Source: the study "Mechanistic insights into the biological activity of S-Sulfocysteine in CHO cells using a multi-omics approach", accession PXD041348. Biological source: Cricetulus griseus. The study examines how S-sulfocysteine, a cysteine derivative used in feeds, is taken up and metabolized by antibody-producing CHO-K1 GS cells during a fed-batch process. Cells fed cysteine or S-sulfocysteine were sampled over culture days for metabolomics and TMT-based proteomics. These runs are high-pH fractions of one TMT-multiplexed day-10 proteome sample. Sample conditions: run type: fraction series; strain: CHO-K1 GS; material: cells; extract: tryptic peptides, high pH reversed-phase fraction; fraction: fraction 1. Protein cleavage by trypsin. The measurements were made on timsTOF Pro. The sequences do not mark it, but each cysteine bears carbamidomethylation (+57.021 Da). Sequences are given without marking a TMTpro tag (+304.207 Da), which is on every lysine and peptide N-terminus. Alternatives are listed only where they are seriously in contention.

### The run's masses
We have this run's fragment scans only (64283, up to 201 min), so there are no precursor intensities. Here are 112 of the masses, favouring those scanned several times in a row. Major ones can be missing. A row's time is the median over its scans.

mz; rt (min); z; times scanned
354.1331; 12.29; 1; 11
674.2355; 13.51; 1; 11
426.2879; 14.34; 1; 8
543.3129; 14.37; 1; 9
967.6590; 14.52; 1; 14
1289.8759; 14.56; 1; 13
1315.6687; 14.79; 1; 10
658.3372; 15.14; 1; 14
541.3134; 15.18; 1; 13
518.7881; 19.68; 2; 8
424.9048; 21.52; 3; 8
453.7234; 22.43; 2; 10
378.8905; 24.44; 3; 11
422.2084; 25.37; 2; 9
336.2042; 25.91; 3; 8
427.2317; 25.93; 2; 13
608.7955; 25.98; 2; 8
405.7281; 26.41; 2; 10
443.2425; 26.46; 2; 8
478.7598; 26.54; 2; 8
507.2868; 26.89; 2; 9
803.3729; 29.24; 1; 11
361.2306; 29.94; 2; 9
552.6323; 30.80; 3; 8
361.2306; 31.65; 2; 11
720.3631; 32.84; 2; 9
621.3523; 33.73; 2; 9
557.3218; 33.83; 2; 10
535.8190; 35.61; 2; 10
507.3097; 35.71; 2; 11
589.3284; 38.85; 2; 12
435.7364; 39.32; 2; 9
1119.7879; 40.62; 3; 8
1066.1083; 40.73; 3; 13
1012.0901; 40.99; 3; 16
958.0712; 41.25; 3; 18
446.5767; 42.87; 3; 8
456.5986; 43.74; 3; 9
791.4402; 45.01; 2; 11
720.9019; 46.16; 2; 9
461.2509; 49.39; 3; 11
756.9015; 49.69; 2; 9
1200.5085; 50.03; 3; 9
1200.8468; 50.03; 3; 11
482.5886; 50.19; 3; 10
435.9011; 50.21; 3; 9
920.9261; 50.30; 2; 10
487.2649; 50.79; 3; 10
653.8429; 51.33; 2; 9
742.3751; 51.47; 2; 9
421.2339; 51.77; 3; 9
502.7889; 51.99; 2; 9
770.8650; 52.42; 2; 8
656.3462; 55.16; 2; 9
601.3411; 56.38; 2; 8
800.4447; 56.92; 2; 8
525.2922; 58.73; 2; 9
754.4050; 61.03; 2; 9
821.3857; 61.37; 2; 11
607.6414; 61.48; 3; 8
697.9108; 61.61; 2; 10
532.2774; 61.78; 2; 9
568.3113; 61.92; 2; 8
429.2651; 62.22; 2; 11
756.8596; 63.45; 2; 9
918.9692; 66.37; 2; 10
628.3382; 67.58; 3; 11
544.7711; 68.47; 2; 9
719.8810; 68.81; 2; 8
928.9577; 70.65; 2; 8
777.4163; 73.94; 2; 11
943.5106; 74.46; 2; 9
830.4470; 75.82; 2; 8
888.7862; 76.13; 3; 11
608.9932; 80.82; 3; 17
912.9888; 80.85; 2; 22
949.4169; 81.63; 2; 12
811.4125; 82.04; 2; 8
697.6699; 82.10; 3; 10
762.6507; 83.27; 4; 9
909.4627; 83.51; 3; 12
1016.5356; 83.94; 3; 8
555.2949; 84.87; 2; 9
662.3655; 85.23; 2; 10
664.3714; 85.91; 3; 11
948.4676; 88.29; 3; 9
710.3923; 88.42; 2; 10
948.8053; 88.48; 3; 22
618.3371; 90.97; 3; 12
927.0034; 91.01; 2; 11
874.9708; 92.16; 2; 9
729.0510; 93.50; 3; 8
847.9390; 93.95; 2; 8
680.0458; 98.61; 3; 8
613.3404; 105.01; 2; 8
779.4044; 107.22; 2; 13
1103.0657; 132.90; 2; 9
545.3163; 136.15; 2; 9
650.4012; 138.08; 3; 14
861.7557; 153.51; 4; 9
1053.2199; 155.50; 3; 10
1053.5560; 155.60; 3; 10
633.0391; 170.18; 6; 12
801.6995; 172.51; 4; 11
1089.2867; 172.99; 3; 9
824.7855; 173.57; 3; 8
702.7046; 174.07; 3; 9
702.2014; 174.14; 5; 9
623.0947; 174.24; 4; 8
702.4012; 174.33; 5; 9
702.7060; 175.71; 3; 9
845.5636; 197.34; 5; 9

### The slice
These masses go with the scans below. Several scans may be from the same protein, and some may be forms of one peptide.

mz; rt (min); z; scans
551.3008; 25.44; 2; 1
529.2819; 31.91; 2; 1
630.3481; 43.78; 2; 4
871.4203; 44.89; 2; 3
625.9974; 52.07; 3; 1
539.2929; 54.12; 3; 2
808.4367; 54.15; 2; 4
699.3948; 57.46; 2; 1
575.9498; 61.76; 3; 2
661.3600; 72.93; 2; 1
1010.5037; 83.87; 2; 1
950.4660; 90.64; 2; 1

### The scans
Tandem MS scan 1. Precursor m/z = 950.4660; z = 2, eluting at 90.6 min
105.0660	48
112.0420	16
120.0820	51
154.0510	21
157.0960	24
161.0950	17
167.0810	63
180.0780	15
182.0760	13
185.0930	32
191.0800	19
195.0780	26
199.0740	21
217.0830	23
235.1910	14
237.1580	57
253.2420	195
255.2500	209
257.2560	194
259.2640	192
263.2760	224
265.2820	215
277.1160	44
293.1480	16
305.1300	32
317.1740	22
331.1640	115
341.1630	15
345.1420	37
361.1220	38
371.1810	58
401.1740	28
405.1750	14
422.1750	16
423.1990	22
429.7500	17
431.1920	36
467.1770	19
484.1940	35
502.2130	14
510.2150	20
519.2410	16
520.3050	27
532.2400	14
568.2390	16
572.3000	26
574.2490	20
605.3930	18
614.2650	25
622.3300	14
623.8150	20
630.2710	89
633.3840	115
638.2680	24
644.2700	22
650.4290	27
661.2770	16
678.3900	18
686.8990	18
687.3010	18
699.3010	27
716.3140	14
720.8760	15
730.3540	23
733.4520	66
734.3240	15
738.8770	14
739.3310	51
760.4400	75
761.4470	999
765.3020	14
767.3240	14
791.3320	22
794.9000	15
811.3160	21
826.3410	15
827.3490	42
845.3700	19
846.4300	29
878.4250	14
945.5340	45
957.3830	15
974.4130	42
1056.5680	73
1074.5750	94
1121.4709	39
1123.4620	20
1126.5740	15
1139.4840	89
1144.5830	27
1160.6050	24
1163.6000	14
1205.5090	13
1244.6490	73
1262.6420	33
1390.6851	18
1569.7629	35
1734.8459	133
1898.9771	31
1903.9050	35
Ranking:
- TNLQPSESTQSQEF - 99%
From: DNA replication complex GINS protein PSF2 (Gins2, A0A3L7HTU3)
Interpreted peaks: F immonium at 120.0820; y2-H2O at 277.1160; internal SQE at 345.1420; y3-H2O at 405.1750; internal PSEST at 502.2130; y4 at 510.2150; b2 at 520.3050; a3 at 605.3930; internal PSESTQ at 630.2710; b3 at 633.3840; y5 at 638.2680; a4 at 733.4520; y6 at 739.3310; b4 at 761.4470; b6 at 945.5340; b7-H2O at 1056.5680; b7 at 1074.5750; y10-H2O at 1121.4709; y10 at 1139.4840; b8-NH3 at 1144.5830; b9-H2O at 1244.6490; b9 at 1262.6420; b13 at 1734.8459

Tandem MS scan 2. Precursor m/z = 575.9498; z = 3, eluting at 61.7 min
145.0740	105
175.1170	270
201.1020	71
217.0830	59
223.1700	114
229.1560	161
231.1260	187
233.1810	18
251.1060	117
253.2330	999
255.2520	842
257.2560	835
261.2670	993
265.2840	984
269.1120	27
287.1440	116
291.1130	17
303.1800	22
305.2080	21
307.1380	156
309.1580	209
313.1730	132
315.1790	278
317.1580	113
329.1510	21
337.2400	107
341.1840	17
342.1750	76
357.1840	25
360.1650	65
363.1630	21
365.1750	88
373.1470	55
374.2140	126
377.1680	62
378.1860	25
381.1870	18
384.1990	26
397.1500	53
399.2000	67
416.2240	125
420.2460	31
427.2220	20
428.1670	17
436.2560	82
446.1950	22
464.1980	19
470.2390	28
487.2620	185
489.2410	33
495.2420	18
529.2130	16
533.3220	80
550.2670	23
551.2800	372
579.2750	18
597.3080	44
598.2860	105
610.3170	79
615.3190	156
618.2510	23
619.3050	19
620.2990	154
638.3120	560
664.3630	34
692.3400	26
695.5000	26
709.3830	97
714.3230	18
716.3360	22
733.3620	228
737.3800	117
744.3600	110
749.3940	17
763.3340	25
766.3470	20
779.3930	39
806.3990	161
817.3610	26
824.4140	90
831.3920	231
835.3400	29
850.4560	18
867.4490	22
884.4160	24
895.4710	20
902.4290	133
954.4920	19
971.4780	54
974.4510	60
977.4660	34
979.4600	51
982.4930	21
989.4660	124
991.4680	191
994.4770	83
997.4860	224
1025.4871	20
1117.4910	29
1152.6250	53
Ranking:
- MDSVSASEQAGPSR - 99%
From: 17S U2 SnRNP complex component HTATSF1 (Htatsf1, A0A9J7K1F7)
Interpreted peaks: y1 at 175.1170; y3-NH3 at 342.1750; y4-NH3 at 399.2000; y4 at 416.2240; b1 at 436.2560; y5-NH3 at 470.2390; y5 at 487.2620; b2 at 551.2800; y12-H2O(2+) at 579.2750; y6-H2O at 597.3080; y6-NH3 at 598.2860; a3 at 610.3170; y6 at 615.3190; b3-H2O at 620.2990; b3 at 638.3120; a4 at 709.3830; b4 at 737.3800; y7 at 744.3600; b5-H2O at 806.3990; b5 at 824.4140; y8 at 831.3920; y9-H2O at 884.4160; y9 at 902.4290; y10 at 989.4660
Likely interfering peptide: DIMDAQR/2 at m/z 576.80, with y3 at 374.2140; y4 at 489.2410; b2 at 533.3220; b3 at 664.3630; y6 at 733.3620; b4 at 779.3930

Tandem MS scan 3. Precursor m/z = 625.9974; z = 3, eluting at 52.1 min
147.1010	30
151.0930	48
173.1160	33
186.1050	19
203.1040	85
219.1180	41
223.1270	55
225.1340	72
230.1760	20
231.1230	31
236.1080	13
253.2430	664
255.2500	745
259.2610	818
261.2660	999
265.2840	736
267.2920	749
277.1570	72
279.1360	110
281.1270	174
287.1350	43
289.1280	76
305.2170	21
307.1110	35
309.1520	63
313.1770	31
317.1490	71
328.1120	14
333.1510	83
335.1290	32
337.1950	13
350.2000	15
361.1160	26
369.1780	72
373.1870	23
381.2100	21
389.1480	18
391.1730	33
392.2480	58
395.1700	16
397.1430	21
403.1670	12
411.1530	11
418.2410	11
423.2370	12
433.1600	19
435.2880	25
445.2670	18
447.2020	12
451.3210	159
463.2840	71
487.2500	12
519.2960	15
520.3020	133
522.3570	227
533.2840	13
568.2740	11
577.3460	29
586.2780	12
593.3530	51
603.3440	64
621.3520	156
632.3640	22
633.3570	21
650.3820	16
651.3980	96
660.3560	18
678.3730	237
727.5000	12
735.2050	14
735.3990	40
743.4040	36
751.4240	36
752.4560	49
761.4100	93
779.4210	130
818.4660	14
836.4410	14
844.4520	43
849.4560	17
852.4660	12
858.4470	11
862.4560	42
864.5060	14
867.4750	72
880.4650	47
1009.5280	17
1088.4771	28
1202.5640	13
Ranking:
- SAGTGTTEDTEAK - 99%
From: SAP domain-containing ribonucleoprotein (Sarnp, A0A9J7J4F1)
Interpreted peaks: internal AGTG at 287.1350; intact tag at 305.2170; b1 at 392.2480; a2 at 435.2880; b2-H2O at 445.2670; y1 at 451.3210; b2 at 463.2840; b3 at 520.3020; y2 at 522.3570; b4-H2O at 603.3440; b4 at 621.3520; a5 at 650.3820; y3 at 651.3980; b5-H2O at 660.3560; b5 at 678.3730; a6 at 751.4240; y4 at 752.4560; b6-H2O at 761.4100; b6 at 779.4210; y5-H2O at 849.4560; b7-H2O at 862.4560; y5 at 867.4750; b7 at 880.4650

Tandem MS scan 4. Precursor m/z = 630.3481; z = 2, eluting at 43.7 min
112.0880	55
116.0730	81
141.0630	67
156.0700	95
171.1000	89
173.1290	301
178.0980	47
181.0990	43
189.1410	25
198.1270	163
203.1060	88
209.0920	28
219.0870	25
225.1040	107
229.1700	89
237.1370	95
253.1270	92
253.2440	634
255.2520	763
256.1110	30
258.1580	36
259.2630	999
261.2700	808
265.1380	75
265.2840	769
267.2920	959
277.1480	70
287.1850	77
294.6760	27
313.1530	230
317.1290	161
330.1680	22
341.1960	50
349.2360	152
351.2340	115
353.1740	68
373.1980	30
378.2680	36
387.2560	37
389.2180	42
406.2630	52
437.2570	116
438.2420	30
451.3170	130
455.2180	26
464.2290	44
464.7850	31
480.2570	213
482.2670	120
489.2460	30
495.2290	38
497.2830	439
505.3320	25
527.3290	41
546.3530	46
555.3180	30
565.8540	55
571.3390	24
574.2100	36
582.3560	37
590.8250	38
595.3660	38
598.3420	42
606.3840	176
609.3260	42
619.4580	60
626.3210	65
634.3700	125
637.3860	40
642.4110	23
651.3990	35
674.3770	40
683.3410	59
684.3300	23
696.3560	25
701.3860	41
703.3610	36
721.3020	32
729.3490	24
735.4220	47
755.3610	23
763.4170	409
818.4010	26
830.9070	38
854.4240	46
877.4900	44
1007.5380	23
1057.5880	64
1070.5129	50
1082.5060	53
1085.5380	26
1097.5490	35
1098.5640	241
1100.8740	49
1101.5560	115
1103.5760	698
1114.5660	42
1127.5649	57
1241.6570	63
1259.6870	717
Ranking:
- TVEEPPQR - 90%
From: 17S U2 SnRNP complex component HTATSF1 (Htatsf1, A0A9J7K1F7)
Interpreted peaks: R-NH3 immonium at 112.0880; a1 at 378.2680; b1 at 406.2630; y4-NH3 at 480.2570; y4 at 497.2830; b2 at 505.3320; a3 at 606.3840; y5 at 626.3210; b3 at 634.3700; a4 at 735.4220; y6 at 755.3610; b4 at 763.4170; y7 at 854.4240; p at 1259.6870

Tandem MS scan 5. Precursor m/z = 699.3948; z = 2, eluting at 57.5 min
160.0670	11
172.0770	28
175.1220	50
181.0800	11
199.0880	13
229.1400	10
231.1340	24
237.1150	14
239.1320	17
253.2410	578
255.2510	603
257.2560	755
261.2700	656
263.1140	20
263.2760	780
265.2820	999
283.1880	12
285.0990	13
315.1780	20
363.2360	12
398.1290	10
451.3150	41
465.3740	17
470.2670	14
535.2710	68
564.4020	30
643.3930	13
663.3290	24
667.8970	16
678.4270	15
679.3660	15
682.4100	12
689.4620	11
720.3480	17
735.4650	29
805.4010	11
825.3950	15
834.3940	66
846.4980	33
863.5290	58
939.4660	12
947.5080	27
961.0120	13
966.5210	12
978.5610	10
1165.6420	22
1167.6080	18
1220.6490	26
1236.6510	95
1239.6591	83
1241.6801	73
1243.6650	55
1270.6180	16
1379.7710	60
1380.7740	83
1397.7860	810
Ranking:
- DDQGNLK - 90%
From: 17S U2 SnRNP complex component HTATSF1 (Htatsf1, A0A9J7K1F7)
Interpreted peaks: y1 at 451.3150; b2 at 535.2710; y2 at 564.4020; b3 at 663.3290; b4 at 720.3480; y4 at 735.4650; b5 at 834.3940; y5-NH3 at 846.4980; y5 at 863.5290; y6 at 978.5610; p at 1397.7860

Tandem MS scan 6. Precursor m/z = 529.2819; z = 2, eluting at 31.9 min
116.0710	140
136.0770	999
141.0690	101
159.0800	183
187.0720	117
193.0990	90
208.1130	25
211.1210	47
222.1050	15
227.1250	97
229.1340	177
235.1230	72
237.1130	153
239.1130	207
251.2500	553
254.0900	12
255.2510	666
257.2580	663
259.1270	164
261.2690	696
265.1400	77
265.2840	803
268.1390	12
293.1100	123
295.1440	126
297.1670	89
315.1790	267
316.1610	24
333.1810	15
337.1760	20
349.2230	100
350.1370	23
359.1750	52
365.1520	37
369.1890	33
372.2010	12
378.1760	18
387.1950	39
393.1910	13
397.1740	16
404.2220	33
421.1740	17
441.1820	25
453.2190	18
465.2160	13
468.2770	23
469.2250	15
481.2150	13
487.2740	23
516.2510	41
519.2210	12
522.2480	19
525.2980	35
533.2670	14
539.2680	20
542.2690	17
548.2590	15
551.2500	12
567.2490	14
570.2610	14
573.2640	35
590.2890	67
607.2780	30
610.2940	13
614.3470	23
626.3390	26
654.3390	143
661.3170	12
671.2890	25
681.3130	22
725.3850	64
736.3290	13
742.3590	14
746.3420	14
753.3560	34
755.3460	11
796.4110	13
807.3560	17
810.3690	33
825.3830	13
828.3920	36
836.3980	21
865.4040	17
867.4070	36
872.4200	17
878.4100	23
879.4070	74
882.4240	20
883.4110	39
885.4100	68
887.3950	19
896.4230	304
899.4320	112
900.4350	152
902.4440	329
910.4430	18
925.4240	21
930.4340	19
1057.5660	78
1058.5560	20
Ranking:
- YGEAASR - 98%
From: Copine-1 (LOC100756430, A0A9J7H1G1)
Interpreted peaks: Y immonium at 136.0770; y3-H2O at 315.1790; y3-NH3 at 316.1610; y4-NH3 at 387.1950; y4 at 404.2220; b1 at 468.2770; b2 at 525.2980; y5 at 533.2670; y6-NH3 at 573.2640; y6 at 590.2890; a3 at 626.3390; b3 at 654.3390; b4 at 725.3850; b5 at 796.4110

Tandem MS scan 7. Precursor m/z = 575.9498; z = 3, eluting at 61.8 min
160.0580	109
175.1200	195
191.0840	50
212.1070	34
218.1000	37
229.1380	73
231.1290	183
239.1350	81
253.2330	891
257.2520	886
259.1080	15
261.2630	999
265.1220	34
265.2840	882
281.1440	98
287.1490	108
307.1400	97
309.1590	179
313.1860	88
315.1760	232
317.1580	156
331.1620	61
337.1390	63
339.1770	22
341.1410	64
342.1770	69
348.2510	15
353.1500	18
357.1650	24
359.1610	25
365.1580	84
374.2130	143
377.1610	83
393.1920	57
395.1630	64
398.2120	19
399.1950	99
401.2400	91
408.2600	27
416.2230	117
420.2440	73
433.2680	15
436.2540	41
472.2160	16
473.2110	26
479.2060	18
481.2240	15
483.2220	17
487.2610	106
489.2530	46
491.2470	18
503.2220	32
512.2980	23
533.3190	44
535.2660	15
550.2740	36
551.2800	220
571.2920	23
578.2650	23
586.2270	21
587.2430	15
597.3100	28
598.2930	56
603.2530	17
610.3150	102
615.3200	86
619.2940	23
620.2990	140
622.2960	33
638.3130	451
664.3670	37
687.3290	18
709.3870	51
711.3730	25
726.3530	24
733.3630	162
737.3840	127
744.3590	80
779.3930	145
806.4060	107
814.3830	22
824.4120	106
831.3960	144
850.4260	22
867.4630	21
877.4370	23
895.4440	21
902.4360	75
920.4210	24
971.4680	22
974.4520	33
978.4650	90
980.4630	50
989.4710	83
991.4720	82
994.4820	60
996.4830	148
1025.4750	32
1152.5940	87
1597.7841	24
Same precursor as scan 2 and at about the same time. Recurring here: scan 2's y1, y4, y5, y6, y7, y8, y9 and y10.
Ranking:
- MDSVSASEQAGPSR - 99%
From: 17S U2 SnRNP complex component HTATSF1 (Htatsf1, A0A9J7K1F7)
Interpreted peaks: y1 at 175.1200; y3-NH3 at 342.1770; y4-H2O at 398.2120; y4-NH3 at 399.1950; a1 at 408.2600; y4 at 416.2230; b1 at 436.2540; y5 at 487.2610; b2 at 551.2800; y6-H2O at 597.3100; y6-NH3 at 598.2930; a3 at 610.3150; y6 at 615.3200; b3-H2O at 620.2990; b3 at 638.3130; a4 at 709.3870; y7-H2O at 726.3530; b4 at 737.3840; y7 at 744.3590; b5-H2O at 806.4060; y8-NH3 at 814.3830; b5 at 824.4120; y8 at 831.3960; b6-H2O at 877.4370; b6 at 895.4440; y9 at 902.4360; y10-H2O at 971.4680; y10 at 989.4710
Likely interfering peptide: DIMDAQR/2 at m/z 576.80, with y3 at 374.2130; b3 at 664.3670; y6 at 733.3630; b4 at 779.3930; b5 at 850.4260

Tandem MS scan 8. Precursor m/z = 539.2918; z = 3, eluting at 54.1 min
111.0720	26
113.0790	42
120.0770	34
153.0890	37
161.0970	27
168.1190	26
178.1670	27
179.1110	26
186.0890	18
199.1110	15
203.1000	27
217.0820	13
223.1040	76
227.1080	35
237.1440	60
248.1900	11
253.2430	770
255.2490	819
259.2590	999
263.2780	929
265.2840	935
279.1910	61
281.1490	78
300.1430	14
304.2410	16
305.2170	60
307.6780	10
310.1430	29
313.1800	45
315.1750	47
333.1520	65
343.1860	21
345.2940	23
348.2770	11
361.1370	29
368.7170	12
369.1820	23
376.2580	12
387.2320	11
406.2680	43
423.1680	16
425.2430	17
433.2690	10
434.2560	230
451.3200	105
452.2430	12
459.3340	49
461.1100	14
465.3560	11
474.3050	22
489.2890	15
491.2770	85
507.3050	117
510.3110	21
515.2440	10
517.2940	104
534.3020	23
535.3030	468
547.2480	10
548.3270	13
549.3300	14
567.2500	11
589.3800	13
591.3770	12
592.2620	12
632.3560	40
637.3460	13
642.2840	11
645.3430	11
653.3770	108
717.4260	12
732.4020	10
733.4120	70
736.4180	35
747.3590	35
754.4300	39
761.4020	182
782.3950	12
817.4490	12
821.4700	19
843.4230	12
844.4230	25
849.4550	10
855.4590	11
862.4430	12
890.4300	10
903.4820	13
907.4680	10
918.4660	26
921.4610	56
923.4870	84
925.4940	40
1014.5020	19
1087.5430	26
Ranking:
- ETPETTDSK - 99%
From: 17S U2 SnRNP complex component HTATSF1 (Htatsf1, A0A9J7K1F7)
Interpreted peaks: y4-H2O(2+) at 368.7170; a1 at 406.2680; b1 at 434.2560; y1 at 451.3200; a2 at 507.3050; b2-H2O at 517.2940; b2 at 535.3030; b3 at 632.3560; y3 at 653.3770; y4-H2O at 736.4180; y4 at 754.4300; b4 at 761.4020; b5-H2O at 844.4230; y5 at 855.4590; b5 at 862.4430

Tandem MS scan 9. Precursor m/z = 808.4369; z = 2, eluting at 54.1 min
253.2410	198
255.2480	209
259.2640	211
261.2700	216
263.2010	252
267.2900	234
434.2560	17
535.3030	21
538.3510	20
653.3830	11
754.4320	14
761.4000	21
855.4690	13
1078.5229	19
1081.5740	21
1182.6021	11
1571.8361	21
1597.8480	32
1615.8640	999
Same neutral mass as scan 8, at another charge and at about the same time. Recurring here: scan 8's b1, b2, b4, y3, y4 and y5.
Ranking:
- ETPETTDSK - 90%
From: 17S U2 SnRNP complex component HTATSF1 (Htatsf1, A0A9J7K1F7)
Interpreted peaks: b1 at 434.2560; b2 at 535.3030; y2 at 538.3510; y3 at 653.3830; y4 at 754.4320; b4 at 761.4000; y5 at 855.4690; b7 at 1078.5229; y7 at 1081.5740; y8 at 1182.6021; p at 1615.8640

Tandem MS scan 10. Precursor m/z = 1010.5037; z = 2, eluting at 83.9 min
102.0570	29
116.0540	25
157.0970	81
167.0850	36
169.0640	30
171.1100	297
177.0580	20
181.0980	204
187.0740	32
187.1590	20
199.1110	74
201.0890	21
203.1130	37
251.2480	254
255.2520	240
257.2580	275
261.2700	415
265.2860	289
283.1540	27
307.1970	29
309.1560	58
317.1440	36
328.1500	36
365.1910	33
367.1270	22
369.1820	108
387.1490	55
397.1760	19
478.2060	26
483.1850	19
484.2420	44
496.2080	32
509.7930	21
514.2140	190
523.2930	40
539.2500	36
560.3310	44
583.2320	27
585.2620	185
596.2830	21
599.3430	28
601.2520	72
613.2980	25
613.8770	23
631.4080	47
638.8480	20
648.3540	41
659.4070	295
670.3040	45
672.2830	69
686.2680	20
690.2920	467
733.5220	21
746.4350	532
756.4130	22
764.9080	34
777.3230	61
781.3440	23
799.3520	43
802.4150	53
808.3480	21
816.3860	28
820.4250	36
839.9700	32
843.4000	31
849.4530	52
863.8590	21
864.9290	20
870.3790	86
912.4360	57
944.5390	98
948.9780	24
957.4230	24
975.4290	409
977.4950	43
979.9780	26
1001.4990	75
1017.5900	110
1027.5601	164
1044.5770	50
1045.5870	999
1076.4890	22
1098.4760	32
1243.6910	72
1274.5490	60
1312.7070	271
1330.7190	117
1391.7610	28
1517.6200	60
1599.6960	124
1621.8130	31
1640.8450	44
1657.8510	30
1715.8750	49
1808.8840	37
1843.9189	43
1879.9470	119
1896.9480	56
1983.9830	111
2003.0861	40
Ranking:
- PASVSPTTPTSPTEGEAS - 99%
From: Dynein light intermediate chain (Dync1li1, A0A8C2QLB3)
Interpreted peaks: internal EA at 201.0890; internal PTE at 328.1500; internal EGEA at 387.1490; internal PTSPT at 484.2420; internal PTEGE at 514.2140; b3 at 560.3310; a4 at 631.4080; b4 at 659.4070; y7-H2O at 672.2830; y7 at 690.2920; b5 at 746.4350; y8 at 777.3230; b7 at 944.5390; y10-H2O at 957.4230; y10 at 975.4290; p-H2O(2+) at 1001.4990; a8 at 1017.5900; b8-H2O at 1027.5601; b8 at 1045.5870; y11 at 1076.4890; b10 at 1243.6910; b11-H2O at 1312.7070; b11 at 1330.7190; b14 at 1657.8510; b16 at 1843.9189; b17-H2O at 1896.9480

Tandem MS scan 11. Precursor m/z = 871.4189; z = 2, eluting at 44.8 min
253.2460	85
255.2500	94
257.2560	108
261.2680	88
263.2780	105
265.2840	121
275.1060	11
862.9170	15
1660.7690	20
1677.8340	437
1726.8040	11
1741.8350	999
Ranking:
- M[Oxidation]DSVSASEQAGPSR - 60%
From: 17S U2 SnRNP complex component HTATSF1 (Htatsf1, A0A9J7K1F7), if the peptide is right
Interpreted peaks: p-NH3(2+) at 862.9170; p at 1741.8350

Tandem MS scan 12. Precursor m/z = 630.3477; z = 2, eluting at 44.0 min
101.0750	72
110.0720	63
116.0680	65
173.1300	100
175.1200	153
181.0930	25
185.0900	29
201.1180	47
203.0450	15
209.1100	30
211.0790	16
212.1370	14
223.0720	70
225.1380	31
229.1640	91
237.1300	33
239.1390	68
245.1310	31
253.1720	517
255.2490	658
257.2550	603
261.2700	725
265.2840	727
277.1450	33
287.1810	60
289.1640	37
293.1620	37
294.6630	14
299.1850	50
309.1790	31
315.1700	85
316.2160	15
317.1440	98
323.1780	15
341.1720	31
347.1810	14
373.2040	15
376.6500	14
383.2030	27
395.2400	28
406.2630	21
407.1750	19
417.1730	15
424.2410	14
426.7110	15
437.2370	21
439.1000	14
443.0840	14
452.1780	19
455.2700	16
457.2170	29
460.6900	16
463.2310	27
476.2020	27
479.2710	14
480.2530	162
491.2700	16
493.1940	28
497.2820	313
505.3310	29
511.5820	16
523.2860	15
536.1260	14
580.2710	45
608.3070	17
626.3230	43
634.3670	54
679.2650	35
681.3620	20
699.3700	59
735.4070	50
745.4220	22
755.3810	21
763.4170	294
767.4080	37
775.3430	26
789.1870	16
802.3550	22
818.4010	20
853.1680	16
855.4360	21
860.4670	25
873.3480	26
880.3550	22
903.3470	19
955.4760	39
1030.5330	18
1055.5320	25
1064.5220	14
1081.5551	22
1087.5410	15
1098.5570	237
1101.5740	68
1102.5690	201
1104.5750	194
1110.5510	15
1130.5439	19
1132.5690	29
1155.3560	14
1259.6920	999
The same precursor as scan 4 and at about the same time. The peaks in common include that scan's b1, b2, b3, b4, y4 and y5.
Ranking:
- TVEEPPQR - 90%
From: 17S U2 SnRNP complex component HTATSF1 (Htatsf1, A0A9J7K1F7)
Interpreted peaks: y1 at 175.1200; y3-NH3 at 383.2030; b1 at 406.2630; y4-H2O at 479.2710; y4-NH3 at 480.2530; y4 at 497.2820; b2 at 505.3310; y5-H2O at 608.3070; y5 at 626.3230; b3 at 634.3670; y6 at 755.3810; b4 at 763.4170; b5 at 860.4670; p at 1259.6920

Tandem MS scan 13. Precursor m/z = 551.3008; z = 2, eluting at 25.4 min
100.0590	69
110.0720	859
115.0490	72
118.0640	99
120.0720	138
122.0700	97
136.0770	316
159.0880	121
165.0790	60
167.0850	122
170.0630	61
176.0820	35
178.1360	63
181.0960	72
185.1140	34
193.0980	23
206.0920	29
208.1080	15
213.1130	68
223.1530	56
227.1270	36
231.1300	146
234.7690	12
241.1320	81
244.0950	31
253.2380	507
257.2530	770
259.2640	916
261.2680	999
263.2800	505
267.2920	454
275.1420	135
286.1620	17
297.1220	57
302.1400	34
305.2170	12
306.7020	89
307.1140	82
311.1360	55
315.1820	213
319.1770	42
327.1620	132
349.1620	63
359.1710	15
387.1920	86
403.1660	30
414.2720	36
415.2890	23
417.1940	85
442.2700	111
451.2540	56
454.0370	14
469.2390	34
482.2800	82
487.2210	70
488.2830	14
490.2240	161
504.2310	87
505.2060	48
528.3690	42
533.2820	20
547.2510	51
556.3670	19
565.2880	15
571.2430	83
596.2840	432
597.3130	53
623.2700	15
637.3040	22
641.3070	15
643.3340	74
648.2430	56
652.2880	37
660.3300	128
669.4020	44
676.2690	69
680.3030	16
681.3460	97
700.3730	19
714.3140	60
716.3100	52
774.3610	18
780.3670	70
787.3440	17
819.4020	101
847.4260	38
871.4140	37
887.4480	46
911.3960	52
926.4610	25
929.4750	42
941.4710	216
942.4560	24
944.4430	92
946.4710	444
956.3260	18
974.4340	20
Ranking:
- HLGGEER - 45%
From: Acyl-coenzyme A thioesterase 1 (A0A8C2LW48), if the peptide is right
Interpreted peaks: H immonium at 110.0720; a1 at 414.2720; b1 at 442.2700; y4 at 490.2240; y5 at 547.2510; y6 at 660.3300; b4 at 669.4020

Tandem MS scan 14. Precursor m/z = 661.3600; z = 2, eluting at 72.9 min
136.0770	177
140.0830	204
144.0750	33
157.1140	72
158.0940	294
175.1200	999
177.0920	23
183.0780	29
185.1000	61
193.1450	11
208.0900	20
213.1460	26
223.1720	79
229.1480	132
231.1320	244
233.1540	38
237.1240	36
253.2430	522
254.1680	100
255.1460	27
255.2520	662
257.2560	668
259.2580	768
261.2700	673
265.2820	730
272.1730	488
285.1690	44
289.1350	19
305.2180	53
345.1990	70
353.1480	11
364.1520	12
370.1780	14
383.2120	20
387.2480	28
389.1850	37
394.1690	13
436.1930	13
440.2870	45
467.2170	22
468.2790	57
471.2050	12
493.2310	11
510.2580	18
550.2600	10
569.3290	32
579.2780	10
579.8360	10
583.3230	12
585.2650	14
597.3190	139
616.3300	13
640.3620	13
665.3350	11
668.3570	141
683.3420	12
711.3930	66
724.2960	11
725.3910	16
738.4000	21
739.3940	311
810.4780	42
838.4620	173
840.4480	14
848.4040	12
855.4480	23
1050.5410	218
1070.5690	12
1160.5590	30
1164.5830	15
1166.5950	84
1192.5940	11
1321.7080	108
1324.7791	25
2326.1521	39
Ranking:
- YEAAVPDPR - 99%
From: Beta-1,4-glucuronyltransferase 1 (B4gat1, G3I2H6)
Interpreted peaks: Y immonium at 136.0770; y1-NH3 at 158.0940; y1 at 175.1200; y2-NH3 at 255.1460; y2 at 272.1730; y3-NH3 at 370.1780; a1 at 440.2870; y4-NH3 at 467.2170; b1 at 468.2790; a2 at 569.3290; y5 at 583.3230; b2 at 597.3190; a3 at 640.3620; b3 at 668.3570; y7 at 725.3910; b4 at 739.3940; b5 at 838.4620; b7 at 1050.5410; p at 1321.7080

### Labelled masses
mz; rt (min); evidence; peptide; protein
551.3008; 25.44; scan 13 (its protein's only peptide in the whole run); HLGGEER (only a guess); Acyl-coenzyme A thioesterase 1 (A0A8C2LW48), if the peptide is right (rests on one peptide)
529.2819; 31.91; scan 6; YGEAASR; Copine-1 (A0A9J7H1G1)
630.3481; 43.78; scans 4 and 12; TVEEPPQR; Htatsf1
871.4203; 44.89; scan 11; M[Oxidation]DSVSASEQAGPSR (uncertain); Htatsf1, if the peptide is right
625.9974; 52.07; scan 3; SAGTGTTEDTEAK; Sarnp
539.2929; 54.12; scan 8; ETPETTDSK; Htatsf1
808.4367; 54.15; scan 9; ETPETTDSK; Htatsf1
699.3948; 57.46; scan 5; DDQGNLK; Htatsf1
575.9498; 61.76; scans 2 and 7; MDSVSASEQAGPSR; Htatsf1
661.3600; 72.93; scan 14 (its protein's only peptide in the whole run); YEAAVPDPR; B4gat1 (rests on one peptide)
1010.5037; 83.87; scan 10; PASVSPTTPTSPTEGEAS; Dync1li1
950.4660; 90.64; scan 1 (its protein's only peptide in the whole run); TNLQPSESTQSQEF; Gins2 (rests on one peptide)

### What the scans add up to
- Scans 2, 4, 5, 7, 8, 9 and 12: 4 peptides of 17S U2 SnRNP complex component HTATSF1 (Htatsf1, A0A9J7K1F7). These scans cover residues 97-113, 176-182 and 386-399 of its 788 residues. Scan 11 may belong here too.